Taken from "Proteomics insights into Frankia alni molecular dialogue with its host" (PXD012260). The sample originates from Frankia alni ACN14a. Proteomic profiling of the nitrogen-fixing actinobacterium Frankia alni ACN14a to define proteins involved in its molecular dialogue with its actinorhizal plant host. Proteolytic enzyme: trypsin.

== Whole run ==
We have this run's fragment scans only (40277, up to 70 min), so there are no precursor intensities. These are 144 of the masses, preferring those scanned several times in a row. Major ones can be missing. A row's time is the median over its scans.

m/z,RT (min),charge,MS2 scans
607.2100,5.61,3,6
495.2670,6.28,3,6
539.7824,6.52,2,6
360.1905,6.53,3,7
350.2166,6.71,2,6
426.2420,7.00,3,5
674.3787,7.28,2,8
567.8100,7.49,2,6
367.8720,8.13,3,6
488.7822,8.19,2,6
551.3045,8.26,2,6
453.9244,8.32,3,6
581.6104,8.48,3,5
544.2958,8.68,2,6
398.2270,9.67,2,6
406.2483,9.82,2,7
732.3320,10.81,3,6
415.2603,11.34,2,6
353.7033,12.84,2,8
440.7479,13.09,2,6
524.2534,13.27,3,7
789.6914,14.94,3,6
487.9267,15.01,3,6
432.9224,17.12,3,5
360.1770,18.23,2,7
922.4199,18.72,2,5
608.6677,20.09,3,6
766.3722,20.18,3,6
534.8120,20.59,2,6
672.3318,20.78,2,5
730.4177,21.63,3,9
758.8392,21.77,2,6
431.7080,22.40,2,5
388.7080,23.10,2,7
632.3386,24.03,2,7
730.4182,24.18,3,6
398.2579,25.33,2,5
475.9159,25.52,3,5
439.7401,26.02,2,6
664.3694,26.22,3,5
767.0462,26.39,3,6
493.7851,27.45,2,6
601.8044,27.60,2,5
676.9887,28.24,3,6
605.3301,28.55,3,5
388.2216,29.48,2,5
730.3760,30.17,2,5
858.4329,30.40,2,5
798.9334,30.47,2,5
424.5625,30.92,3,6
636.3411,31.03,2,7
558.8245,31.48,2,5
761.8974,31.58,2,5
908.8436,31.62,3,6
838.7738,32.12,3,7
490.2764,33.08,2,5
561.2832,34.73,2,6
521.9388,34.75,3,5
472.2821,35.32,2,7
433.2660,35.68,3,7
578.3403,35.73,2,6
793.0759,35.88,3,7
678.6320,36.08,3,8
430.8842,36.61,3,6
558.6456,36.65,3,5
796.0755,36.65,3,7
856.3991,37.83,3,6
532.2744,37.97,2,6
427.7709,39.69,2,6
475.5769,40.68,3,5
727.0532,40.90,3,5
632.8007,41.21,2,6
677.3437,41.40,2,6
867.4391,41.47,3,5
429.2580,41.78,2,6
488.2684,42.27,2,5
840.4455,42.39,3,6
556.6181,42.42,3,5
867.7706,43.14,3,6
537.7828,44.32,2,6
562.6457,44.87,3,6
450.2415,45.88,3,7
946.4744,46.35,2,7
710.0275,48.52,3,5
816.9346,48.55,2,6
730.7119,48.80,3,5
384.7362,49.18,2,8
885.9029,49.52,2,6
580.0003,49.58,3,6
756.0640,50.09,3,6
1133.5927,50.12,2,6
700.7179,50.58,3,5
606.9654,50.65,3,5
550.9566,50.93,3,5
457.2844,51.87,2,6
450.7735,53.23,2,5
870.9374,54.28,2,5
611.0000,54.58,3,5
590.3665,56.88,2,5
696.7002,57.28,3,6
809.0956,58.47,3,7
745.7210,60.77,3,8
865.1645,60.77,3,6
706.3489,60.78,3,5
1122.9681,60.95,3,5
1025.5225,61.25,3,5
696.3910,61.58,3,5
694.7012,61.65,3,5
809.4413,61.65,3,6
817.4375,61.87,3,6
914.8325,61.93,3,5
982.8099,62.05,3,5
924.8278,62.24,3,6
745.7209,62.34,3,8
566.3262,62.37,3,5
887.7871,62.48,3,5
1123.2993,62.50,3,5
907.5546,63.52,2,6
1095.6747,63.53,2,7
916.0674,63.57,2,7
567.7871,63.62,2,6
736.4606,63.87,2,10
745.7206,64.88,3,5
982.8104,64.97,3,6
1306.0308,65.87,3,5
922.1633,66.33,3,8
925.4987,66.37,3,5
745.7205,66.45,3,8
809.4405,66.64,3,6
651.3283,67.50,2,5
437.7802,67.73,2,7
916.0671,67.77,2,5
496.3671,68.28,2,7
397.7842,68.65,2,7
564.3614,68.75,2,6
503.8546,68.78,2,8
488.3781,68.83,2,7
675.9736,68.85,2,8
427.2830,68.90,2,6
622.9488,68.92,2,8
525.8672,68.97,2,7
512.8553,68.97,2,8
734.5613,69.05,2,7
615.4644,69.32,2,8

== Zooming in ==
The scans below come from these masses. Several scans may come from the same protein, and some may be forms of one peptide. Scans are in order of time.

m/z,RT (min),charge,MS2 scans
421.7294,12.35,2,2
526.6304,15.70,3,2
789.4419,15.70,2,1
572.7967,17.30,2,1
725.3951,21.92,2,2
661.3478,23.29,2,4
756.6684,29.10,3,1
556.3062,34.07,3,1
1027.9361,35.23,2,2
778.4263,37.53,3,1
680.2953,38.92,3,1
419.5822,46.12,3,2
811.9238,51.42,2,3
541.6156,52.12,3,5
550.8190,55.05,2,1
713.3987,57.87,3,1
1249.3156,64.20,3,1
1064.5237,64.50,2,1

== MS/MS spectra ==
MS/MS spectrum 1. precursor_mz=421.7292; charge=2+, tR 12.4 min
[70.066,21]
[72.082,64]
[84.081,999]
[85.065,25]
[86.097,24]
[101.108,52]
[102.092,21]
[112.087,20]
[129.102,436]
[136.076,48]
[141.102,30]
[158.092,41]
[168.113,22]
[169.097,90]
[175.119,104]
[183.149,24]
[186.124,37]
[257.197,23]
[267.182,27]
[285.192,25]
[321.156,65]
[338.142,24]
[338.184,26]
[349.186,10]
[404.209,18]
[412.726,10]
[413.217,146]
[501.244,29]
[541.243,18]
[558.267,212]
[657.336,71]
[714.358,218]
Annotated peaks: 72.082 [imm(V)] | 84.081 [imm(K-NH3)] | 101.108 [a1] | 112.087 [imm(R-NH3)] | 136.076 [imm(Y)] | 158.092 [y1-NH3] | 168.113 [b2-H2O] | 169.097 [b2-NH3] | 175.119 [y1] | 186.124 [b2] | 257.197 [a3] | 267.182 [b3-H2O] | 285.192 [b3] | 321.156 [y2-NH3] | 338.184 [y2] | 412.726 [prec-H2O²⁺] | 413.217 [prec-NH3²⁺] | 501.244 [y3] | 541.243 [y4-NH3] | 558.267 [y4] | 657.336 [y5] | 714.358 [y6]
Candidate sequences:
  KGVGYYR: 99%

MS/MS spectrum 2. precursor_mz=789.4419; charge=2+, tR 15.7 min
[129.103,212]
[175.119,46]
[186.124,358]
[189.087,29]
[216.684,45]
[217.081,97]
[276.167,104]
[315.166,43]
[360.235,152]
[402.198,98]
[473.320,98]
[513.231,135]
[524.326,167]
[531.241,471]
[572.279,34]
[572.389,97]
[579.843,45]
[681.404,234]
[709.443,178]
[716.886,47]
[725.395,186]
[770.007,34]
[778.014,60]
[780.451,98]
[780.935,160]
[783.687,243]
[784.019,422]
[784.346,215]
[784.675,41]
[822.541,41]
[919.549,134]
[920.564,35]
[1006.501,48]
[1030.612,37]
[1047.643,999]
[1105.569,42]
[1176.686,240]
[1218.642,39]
Annotated peaks: 129.103 [y1-H2O] | 186.124 [int. GK] | 189.087 [a2] | 217.081 [b2] | 315.166 [int. EGK] | 360.235 [y3] | 402.198 [b4] | 473.320 [y4] | 513.231 [b5-H2O] | 524.326 [y9²⁺] | 531.241 [b5] | 572.389 [y5] | 579.843 [y10-H2O²⁺] | 681.404 [y12²⁺] | 709.443 [y6] | 780.935 [prec-NH3²⁺] | 1006.501 [b9] | 1030.612 [y9-NH3] | 1047.643 [y9] | 1105.569 [b10] | 1176.686 [y10] | 1218.642 [b11]
Candidate sequences:
  SEGKEPQLHVIGRK: 99%

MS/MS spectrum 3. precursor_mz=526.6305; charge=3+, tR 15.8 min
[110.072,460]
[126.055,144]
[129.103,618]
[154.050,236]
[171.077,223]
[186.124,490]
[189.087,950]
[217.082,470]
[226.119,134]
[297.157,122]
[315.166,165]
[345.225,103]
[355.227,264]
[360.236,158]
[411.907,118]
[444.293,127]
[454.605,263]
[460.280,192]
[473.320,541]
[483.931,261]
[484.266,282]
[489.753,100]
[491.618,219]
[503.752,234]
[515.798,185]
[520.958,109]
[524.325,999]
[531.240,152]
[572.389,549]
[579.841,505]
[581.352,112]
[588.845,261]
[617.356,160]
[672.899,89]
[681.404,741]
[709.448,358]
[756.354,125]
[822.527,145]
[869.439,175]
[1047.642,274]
The same neutral mass as scan 2, in a different charge state and at about the same time. Recurring here: that scan's b5, y3, y4, y5, y6, y9, y9²⁺ and y12²⁺.
Annotated peaks: 110.072 [imm(H)] | 129.103 [y1-H2O] | 186.124 [int. GK] | 189.087 [a2] | 217.082 [b2] | 226.119 [int. PQ] | 297.157 [int. EGK-H2O] | 315.166 [int. EGK] | 355.227 [y6²⁺] | 360.236 [y3] | 454.605 [y12³⁺] | 473.320 [y4] | 503.752 [b9²⁺] | 520.958 [prec-NH3³⁺] | 524.325 [y9²⁺] | 531.240 [b5] | 572.389 [y5] | 579.841 [y10-H2O²⁺] | 588.845 [y10²⁺] | 681.404 [y12²⁺] | 709.448 [y6] | 756.354 [b7] | 822.527 [y7] | 869.439 [b8] | 1047.642 [y9]
Candidate sequences:
  SEGKEPQLHVIGRK: 99%

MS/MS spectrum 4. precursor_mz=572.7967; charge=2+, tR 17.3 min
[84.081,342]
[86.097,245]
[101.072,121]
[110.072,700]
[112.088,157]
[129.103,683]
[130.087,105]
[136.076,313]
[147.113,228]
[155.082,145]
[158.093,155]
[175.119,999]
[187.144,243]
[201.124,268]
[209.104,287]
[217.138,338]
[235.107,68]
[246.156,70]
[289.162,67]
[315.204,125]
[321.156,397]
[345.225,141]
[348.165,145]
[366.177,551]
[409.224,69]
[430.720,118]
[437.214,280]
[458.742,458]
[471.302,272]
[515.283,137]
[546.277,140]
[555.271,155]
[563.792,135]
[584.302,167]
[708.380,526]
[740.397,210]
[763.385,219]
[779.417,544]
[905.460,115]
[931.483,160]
Annotated peaks: 86.097 [imm(L/I)] | 110.072 [imm(H)] | 112.088 [imm(R-NH3)] | 158.093 [y1-NH3] | 175.119 [y1] | 201.124 [a2] | 209.104 [int. HA] | 345.225 [y3] | 348.165 [b3-H2O] | 366.177 [b3] | 437.214 [b4] | 458.742 [y8²⁺] | 515.283 [y9²⁺] | 563.792 [prec-H2O²⁺] | 708.380 [y6] | 779.417 [y7]
Candidate sequences:
  DLHAHPELGR: 98%

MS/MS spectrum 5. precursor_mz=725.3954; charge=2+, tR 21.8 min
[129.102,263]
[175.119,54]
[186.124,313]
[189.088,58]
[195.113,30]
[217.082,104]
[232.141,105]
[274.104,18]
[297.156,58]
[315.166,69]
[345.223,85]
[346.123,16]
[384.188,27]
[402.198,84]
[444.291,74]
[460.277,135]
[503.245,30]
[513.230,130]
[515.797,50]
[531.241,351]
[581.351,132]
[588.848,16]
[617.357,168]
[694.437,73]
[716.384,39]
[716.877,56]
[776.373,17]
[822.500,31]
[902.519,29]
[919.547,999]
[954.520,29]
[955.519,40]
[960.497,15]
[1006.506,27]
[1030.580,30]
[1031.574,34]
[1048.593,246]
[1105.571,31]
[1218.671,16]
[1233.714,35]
Compared with scan 2, the neutral mass is about 128.09 Da lighter. The peaks in common include scan 2's b2, b4, b5, b9 and b10. Moved by the same mass: scan 2's y3 to 232.141 (y2 here), y4 to 345.223 (y3 here), y5 to 444.291 (y4 here), y6 to 581.351 (y5 here), y9 to 919.547 (y8 here).
Annotated peaks: 175.119 [y1] | 186.124 [int. GK] | 189.088 [a2] | 217.082 [b2] | 232.141 [y2] | 274.104 [b3] | 297.156 [int. EGK-H2O] | 315.166 [int. EGK] | 345.223 [y3] | 384.188 [b4-H2O] | 402.198 [b4] | 444.291 [y4] | 460.277 [y8²⁺] | 503.245 [a5] | 513.230 [b5-H2O] | 515.797 [y9-H2O²⁺] | 531.241 [b5] | 581.351 [y5] | 588.848 [y10²⁺] | 617.357 [y11²⁺] | 694.437 [y6] | 716.384 [prec-H2O²⁺] | 716.877 [prec-NH3²⁺] | 822.500 [y7] | 902.519 [y8-NH3] | 919.547 [y8] | 1006.506 [b9] | 1030.580 [y9-H2O] | 1031.574 [y9-NH3] | 1048.593 [y9] | 1105.571 [b10] | 1233.714 [y11]
Candidate sequences:
  SEGKEPQLHVIGR: 99%

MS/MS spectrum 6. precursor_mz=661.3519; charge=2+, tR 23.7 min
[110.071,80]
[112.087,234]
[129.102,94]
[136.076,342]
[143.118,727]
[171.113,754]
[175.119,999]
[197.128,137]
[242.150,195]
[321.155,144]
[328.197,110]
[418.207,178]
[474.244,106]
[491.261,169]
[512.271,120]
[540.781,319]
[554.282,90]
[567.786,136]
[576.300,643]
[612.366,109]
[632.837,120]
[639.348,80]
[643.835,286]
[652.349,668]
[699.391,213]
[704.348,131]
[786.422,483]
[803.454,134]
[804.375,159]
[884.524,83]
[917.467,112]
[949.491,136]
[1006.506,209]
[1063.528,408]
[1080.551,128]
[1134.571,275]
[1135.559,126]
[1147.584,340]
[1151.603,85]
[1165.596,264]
Annotated peaks: 112.087 [imm(R-NH3)] | 136.076 [imm(Y)] | 143.118 [a2] | 171.113 [b2] | 175.119 [y1] | 242.150 [b3] | 512.271 [y9²⁺] | 540.781 [y10²⁺] | 567.786 [y11-NH3²⁺] | 576.300 [y11²⁺] | 632.837 [y12²⁺] | 652.349 [prec-H2O²⁺] | 699.391 [y6-NH3] | 786.422 [y7-NH3] | 803.454 [y7] | 949.491 [y8-NH3] | 1006.506 [y9-NH3] | 1063.528 [y10-NH3] | 1080.551 [y10] | 1134.571 [y11-NH3] | 1147.584 [b12] | 1151.603 [y11]
Candidate sequences:
  GLAGGYSSNALRR: 99%

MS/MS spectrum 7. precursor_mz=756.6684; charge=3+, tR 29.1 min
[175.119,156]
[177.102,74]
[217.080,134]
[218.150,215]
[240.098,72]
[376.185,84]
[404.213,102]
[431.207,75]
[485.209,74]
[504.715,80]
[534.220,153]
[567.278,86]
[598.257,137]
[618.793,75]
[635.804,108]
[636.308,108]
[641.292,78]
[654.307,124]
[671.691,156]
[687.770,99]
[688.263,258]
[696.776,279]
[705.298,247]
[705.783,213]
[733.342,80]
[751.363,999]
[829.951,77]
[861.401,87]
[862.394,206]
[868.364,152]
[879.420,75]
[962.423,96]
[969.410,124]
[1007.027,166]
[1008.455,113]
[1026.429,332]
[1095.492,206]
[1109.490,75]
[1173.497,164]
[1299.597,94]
Annotated peaks: 217.080 [int. SE] | 218.150 [y2] | 376.185 [y7²⁺] | 404.213 [y4] | 431.207 [y8-H2O²⁺] | 485.209 [b9²⁺] | 504.715 [b10-H2O²⁺] | 534.220 [int. PSYAD] | 567.278 [y5] | 641.292 [y12-H2O²⁺] | 654.307 [y6] | 705.298 [b7] | 751.363 [y7] | 861.401 [y8-H2O] | 862.394 [y8-NH3] | 868.364 [b8] | 879.420 [y8] | 969.410 [b9] | 1008.455 [y9] | 1026.429 [b10] | 1095.492 [y10] | 1173.497 [b11]
Candidate sequences:
  GRAM[Oxidation]SGEYTGFSEQPSYADAK: 99%

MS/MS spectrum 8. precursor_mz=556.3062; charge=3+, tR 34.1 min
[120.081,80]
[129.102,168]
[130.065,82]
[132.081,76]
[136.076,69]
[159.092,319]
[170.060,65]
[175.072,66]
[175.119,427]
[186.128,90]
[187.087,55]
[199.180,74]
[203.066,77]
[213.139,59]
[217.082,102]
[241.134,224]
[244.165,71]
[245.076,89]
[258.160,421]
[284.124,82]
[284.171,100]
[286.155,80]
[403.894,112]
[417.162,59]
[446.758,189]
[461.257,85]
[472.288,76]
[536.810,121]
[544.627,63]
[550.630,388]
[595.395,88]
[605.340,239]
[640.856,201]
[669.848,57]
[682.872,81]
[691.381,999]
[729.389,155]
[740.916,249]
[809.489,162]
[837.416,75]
Annotated peaks: 159.092 [imm(W)] | 175.119 [y1] | 217.082 [int. ES] | 258.160 [a2] | 286.155 [b2] | 461.257 [y12³⁺] | 472.288 [y8²⁺] | 536.810 [y9²⁺] | 550.630 [prec-NH3³⁺] | 605.340 [y10²⁺] | 640.856 [y11²⁺] | 682.872 [y12-NH3²⁺] | 691.381 [y12²⁺] | 740.916 [y13²⁺]
Candidate sequences:
  WVTAHESELVALRR: 99%

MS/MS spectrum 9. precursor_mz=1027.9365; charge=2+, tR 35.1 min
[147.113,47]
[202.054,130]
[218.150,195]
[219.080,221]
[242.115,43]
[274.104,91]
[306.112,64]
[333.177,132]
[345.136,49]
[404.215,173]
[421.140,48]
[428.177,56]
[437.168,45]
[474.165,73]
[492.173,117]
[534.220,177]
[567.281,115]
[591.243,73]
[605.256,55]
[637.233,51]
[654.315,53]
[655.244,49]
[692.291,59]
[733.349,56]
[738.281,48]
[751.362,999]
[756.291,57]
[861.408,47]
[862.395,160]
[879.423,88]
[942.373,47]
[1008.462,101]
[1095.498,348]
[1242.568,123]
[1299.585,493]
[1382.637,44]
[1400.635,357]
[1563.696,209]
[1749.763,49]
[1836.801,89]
Against scan 7, this peptide measures about 213.12 Da lighter. The peaks in common include scan 7's y2, y4, y5, y6, y7, y8, y9 and y10. Moved by the same mass: scan 7's b7 to 492.173 (b5 here), b8 to 655.244 (b6 here), b9 to 756.291 (b7 here).
Annotated peaks: 147.113 [y1] | 218.150 [y2] | 219.080 [b2] | 242.115 [b3-CH4SO] | 274.104 [int. SGE] | 306.112 [b3] | 333.177 [y3] | 404.215 [y4] | 421.140 [int. M[Oxidation]SGE] | 428.177 [b5-CH4SO] | 437.168 [int. SGEY] | 474.165 [b5-H2O] | 492.173 [b5] | 534.220 [int. PSYAD] | 567.281 [y5] | 591.243 [b6-CH4SO] | 605.256 [int. PSYADA] | 637.233 [b6-H2O] | 654.315 [y6] | 655.244 [b6] | 692.291 [b7-CH4SO] | 733.349 [y7-H2O] | 738.281 [b7-H2O] | 751.362 [y7] | 756.291 [b7] | 861.408 [y8-H2O] | 862.395 [y8-NH3] | 879.423 [y8] | 942.373 [b9-H2O] | 1008.462 [y9] | 1095.498 [y10] | 1242.568 [y11] | 1299.585 [y12] | 1382.637 [y13-H2O] | 1400.635 [y13] | 1563.696 [y14] | 1749.763 [y16] | 1836.801 [y17]
Candidate sequences:
  AM[Oxidation]SGEYTGFSEQPSYADAK: 99%

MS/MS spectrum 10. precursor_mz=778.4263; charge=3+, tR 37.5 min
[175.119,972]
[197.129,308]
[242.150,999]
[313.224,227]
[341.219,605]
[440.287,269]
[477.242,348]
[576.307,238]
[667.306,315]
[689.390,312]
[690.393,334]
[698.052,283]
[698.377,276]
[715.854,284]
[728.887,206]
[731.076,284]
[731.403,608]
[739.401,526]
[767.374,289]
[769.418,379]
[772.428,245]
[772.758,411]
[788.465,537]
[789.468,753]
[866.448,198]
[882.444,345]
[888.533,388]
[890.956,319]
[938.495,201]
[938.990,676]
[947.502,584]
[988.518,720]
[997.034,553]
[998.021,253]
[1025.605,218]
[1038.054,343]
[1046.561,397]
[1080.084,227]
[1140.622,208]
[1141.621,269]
Annotated peaks: 175.119 [y1] | 242.150 [b3] | 313.224 [a4] | 341.219 [b4] | 440.287 [b5] | 698.052 [y20³⁺] | 739.401 [y14²⁺] | 772.428 [prec-H2O³⁺] | 772.758 [prec-NH3³⁺] | 882.444 [y17-NH3²⁺] | 890.956 [y17²⁺] | 938.495 [y18-H2O²⁺] | 938.990 [y18-NH3²⁺] | 947.502 [y18²⁺] | 988.518 [y19-NH3²⁺] | 997.034 [y19²⁺] | 1038.054 [y20-NH3²⁺] | 1046.561 [y20²⁺] | 1080.084 [b22²⁺]
Candidate sequences:
  AAVVVITSDRGLAGGYSSNALRR: 90%
Likely co-fragmented peptide: VSDIDHVVLVGGSTR (2+, m/z 777.42): 477.242 [y5] | 576.307 [y6] | 667.306 [b6] | 689.390 [y7] | 788.465 [y8]

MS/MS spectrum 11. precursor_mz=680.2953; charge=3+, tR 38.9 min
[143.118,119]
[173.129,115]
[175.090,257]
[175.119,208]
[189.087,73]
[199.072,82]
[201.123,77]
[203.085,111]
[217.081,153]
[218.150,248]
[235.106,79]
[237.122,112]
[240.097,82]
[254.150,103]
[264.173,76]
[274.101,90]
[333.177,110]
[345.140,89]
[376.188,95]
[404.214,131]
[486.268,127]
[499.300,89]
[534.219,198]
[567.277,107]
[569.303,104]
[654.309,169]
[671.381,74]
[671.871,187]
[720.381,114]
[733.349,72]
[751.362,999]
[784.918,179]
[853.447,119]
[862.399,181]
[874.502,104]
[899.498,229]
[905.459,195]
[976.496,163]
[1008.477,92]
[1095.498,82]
Compared with scan 9, the neutral mass is about 15.99 Da lighter. The peaks in common include that scan's y2, y3, y4, y5, y6, y7 and y10. Shifted by that mass: that scan's b2 to 203.085.
Annotated peaks: 175.090 [a2] | 189.087 [int. SE-CO] | 199.072 [int. SE-H2O] | 201.123 [y2-NH3] | 203.085 [b2] | 217.081 [int. SE] | 218.150 [y2] | 235.106 [int. FS] | 274.101 [int. SGE] | 333.177 [y3] | 345.140 [int. SEQ] | 376.188 [y7²⁺] | 404.214 [y4] | 534.219 [int. PSYAD] | 567.277 [y5] | 654.309 [y6] | 733.349 [y7-H2O] | 751.362 [y7] | 862.399 [y8-NH3] | 1095.498 [y10]
Candidate sequences:
  AMSGEYTGFSEQPSYADAK: 99%

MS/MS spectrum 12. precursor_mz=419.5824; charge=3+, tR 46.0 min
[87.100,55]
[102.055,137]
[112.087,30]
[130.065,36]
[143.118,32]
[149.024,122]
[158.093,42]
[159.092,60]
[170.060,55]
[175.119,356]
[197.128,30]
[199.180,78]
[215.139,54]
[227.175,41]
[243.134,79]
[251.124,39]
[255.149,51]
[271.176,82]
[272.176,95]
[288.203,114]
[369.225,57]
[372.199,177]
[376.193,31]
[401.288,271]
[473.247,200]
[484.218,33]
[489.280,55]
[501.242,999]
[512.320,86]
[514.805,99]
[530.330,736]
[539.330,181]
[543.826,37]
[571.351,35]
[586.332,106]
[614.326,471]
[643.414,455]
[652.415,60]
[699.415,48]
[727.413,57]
Annotated peaks: 102.055 [imm(E)] | 112.087 [imm(R-NH3)] | 158.093 [y1-NH3] | 175.119 [y1] | 199.180 [int. LI-CO] | 215.139 [int. EL-CO] | 227.175 [int. LI] | 243.134 [int. EL] | 251.124 [b4²⁺] | 271.176 [y2-NH3] | 288.203 [y2] | 372.199 [b3] | 401.288 [y3] | 473.247 [a4] | 484.218 [b4-NH3] | 501.242 [b4] | 512.320 [y4-H2O] | 530.330 [y4] | 586.332 [a5] | 614.326 [b5] | 643.414 [y5] | 699.415 [a6] | 727.413 [b6]
Candidate sequences:
  RTNELIELLR: 99%

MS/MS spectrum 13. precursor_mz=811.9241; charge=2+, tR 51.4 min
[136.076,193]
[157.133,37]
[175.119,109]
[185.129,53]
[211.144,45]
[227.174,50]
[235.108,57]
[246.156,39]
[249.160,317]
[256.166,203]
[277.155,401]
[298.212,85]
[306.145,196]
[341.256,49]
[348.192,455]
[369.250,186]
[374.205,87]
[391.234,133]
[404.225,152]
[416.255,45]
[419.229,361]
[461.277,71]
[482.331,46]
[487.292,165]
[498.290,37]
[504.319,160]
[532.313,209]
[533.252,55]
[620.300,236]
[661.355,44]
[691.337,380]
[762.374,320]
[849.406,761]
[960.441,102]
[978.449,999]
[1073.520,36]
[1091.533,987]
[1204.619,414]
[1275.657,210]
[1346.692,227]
Annotated peaks: 136.076 [imm(Y)] | 157.133 [int. AL-CO] | 175.119 [y1] | 185.129 [int. AL] | 227.174 [int. LL] | 235.108 [int. YA] | 246.156 [y2] | 249.160 [a2] | 256.166 [int. AAL] | 277.155 [b2] | 298.212 [int. ALL] | 306.145 [int. YAA] | 348.192 [b3] | 369.250 [int. AALL] | 391.234 [a4] | 404.225 [y4] | 419.229 [b4] | 504.319 [a5] | 532.313 [b5] | 620.300 [y6] | 691.337 [y7] | 762.374 [y8] | 849.406 [y9] | 960.441 [y10-H2O] | 978.449 [y10] | 1073.520 [y11-H2O] | 1091.533 [y11] | 1204.619 [y12] | 1275.657 [y13] | 1346.692 [y14]
Candidate sequences:
  LYAALLESAASESAAR: 99%

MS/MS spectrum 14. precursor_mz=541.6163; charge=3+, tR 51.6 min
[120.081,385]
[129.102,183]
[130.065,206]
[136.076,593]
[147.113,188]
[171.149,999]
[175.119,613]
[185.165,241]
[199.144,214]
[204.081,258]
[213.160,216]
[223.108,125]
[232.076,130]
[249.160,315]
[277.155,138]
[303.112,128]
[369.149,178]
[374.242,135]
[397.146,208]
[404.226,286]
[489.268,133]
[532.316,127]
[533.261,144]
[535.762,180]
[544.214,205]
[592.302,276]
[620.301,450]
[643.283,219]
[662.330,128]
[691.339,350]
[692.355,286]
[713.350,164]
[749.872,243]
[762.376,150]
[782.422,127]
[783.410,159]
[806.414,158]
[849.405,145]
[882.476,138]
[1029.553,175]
The same neutral mass as scan 13, at another charge and at about the same time. Shared peaks include that scan's b2, b5, y1, y4, y6, y7, y8 and y9.
Annotated peaks: 136.076 [imm(Y)] | 175.119 [y1] | 249.160 [a2] | 277.155 [b2] | 404.226 [y4] | 532.316 [b5] | 620.301 [y6] | 691.339 [y7] | 762.376 [y8] | 849.405 [y9]
Candidate sequences:
  LYAALLESAASESAAR: 99%

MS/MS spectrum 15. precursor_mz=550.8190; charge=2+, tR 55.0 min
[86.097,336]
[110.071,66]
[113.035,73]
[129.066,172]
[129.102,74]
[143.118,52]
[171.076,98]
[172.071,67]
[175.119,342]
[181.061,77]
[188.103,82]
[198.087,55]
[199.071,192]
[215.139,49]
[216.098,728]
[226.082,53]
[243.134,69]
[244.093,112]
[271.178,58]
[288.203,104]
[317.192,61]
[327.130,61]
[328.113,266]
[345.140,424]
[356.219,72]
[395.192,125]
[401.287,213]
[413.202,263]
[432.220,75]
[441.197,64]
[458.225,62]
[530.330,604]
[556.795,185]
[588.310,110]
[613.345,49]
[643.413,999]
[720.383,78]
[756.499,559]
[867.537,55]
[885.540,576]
Compared with scan 12, this peptide measures about 156.10 Da lighter. Recurring here: that scan's y1, y2, y3, y4 and y5. Moved by the same mass: that scan's b3 to 216.098 (b2 here), b4 to 345.140 (b3 here), b5 to 458.225 (b4 here).
Annotated peaks: 86.097 [imm(L/I)] | 175.119 [y1] | 188.103 [a2] | 198.087 [b2-H2O] | 199.071 [b2-NH3] | 215.139 [int. EL-CO] | 216.098 [b2] | 226.082 [int. NE-H2O] | 243.134 [int. EL] | 244.093 [int. NE] | 271.178 [y2-NH3] | 288.203 [y2] | 327.130 [b3-H2O] | 328.113 [b3-NH3] | 345.140 [b3] | 356.219 [int. ELI] | 401.287 [y3] | 441.197 [b4-NH3] | 458.225 [b4] | 530.330 [y4] | 643.413 [y5] | 756.499 [y6] | 867.537 [y7-H2O] | 885.540 [y7]
Candidate sequences:
  TNELIELLR: 99%

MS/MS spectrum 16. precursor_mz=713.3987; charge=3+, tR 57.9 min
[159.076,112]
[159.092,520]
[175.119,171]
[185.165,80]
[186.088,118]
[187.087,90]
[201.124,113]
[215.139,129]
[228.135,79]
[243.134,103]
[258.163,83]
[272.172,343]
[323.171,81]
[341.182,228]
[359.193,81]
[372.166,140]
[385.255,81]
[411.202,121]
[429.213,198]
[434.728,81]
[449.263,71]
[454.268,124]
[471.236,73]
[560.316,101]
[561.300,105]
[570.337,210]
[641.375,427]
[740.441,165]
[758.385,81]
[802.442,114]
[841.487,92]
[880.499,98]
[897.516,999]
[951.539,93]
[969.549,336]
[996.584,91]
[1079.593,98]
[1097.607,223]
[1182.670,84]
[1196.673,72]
Annotated peaks: 159.076 [b2] | 159.092 [imm(W)] | 175.119 [y1] | 186.088 [int. GQ] | 201.124 [int. LS] | 228.135 [int. QV] | 272.172 [y2] | 341.182 [b4-H2O] | 359.193 [b4] | 372.166 [int. WGQ] | 385.255 [y3] | 454.268 [b5-H2O] | 471.236 [int. VWGQ] | 570.337 [y5] | 641.375 [y6] | 740.441 [y7] | 841.487 [y8] | 880.499 [y9-H2O] | 951.539 [y10-H2O] | 969.549 [y10] | 1079.593 [y11-H2O] | 1097.607 [y11] | 1196.673 [y12]
Candidate sequences:
  SALSLVWGQVQAGTVANAIPR: 99%

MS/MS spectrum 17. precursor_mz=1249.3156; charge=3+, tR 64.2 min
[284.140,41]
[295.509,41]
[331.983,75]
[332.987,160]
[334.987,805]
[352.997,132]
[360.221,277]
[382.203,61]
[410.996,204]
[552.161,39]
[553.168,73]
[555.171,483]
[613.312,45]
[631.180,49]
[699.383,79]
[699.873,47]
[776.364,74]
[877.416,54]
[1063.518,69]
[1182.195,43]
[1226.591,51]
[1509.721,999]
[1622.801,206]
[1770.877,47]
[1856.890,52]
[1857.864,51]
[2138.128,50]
Annotated peaks: -
Candidate sequences: no peptide assigned

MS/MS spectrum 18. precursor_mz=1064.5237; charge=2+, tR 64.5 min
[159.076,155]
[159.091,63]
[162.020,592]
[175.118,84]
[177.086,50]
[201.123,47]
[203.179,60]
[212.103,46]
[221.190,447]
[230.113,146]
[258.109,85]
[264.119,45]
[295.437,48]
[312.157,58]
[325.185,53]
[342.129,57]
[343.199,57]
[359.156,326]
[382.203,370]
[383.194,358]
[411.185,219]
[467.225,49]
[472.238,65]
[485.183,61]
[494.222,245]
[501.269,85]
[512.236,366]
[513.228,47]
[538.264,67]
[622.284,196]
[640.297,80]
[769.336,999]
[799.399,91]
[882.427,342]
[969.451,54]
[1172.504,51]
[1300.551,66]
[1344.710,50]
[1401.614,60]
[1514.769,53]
Annotated peaks: 159.076 [y2-H2O] | 177.086 [y2] | 201.123 [int. IS] | 212.103 [int. TQ-H2O] | 230.113 [int. TQ] | 258.109 [int. QE] | 264.119 [y3] | 325.185 [int. ITQ-H2O] | 343.199 [int. ITQ] | 359.156 [int. TQE] | 383.194 [a4] | 411.185 [b4] | 472.238 [int. ITQE] | 494.222 [b5-H2O] | 501.269 [y6-H2O] | 512.236 [b5] | 622.284 [b6-H2O] | 640.297 [b6] | 769.336 [b7] | 882.427 [b8] | 969.451 [b9]
Candidate sequences:
  [Gln->pyro-Glu]-QDAITQEISEIVGGANALASAS: 90%

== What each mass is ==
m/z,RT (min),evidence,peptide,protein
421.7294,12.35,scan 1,KGVGYYR,atpG
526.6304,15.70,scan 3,SEGKEPQLHVIGRK,atpG
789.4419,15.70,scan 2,SEGKEPQLHVIGRK,atpG
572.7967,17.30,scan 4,DLHAHPELGR,Peptidase (Q0RRF3)
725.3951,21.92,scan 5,SEGKEPQLHVIGR,atpG
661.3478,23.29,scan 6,GLAGGYSSNALRR,atpG
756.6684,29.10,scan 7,GRAM[Oxidation]SGEYTGFSEQPSYADAK,atpG
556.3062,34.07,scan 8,WVTAHESELVALRR,Peptidase (Q0RRF3)
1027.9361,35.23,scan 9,AM[Oxidation]SGEYTGFSEQPSYADAK,atpG
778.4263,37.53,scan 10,AAVVVITSDRGLAGGYSSNALRR,atpG
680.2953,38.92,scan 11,AMSGEYTGFSEQPSYADAK,atpG
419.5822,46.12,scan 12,RTNELIELLR,atpG
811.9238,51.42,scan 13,LYAALLESAASESAAR,atpG
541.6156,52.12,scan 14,LYAALLESAASESAAR,atpG
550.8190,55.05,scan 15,TNELIELLR,atpG
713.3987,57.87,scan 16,SALSLVWGQVQAGTVANAIPR,Peptidase (Q0RRF3)
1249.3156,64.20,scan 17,not assigned,-
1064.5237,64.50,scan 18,[Gln->pyro-Glu]-QDAITQEISEIVGGANALASAS,atpG

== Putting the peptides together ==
- Scans 1, 2, 3, 5, 6, 7, 9, 10, 11, 12, 13, 14, 15 and 18: 11 peptides of ATP synthase gamma chain (atpG, Q0RDB3). These scans cover residues 53-104, 107-127, 211-226 and 253-274 of its 274 residues.
- Scans 4, 8 and 16: 3 peptides of Peptidase (FRAAL1204, Q0RRF3). These scans cover residues 12-35 and 241-261 of its 405 residues.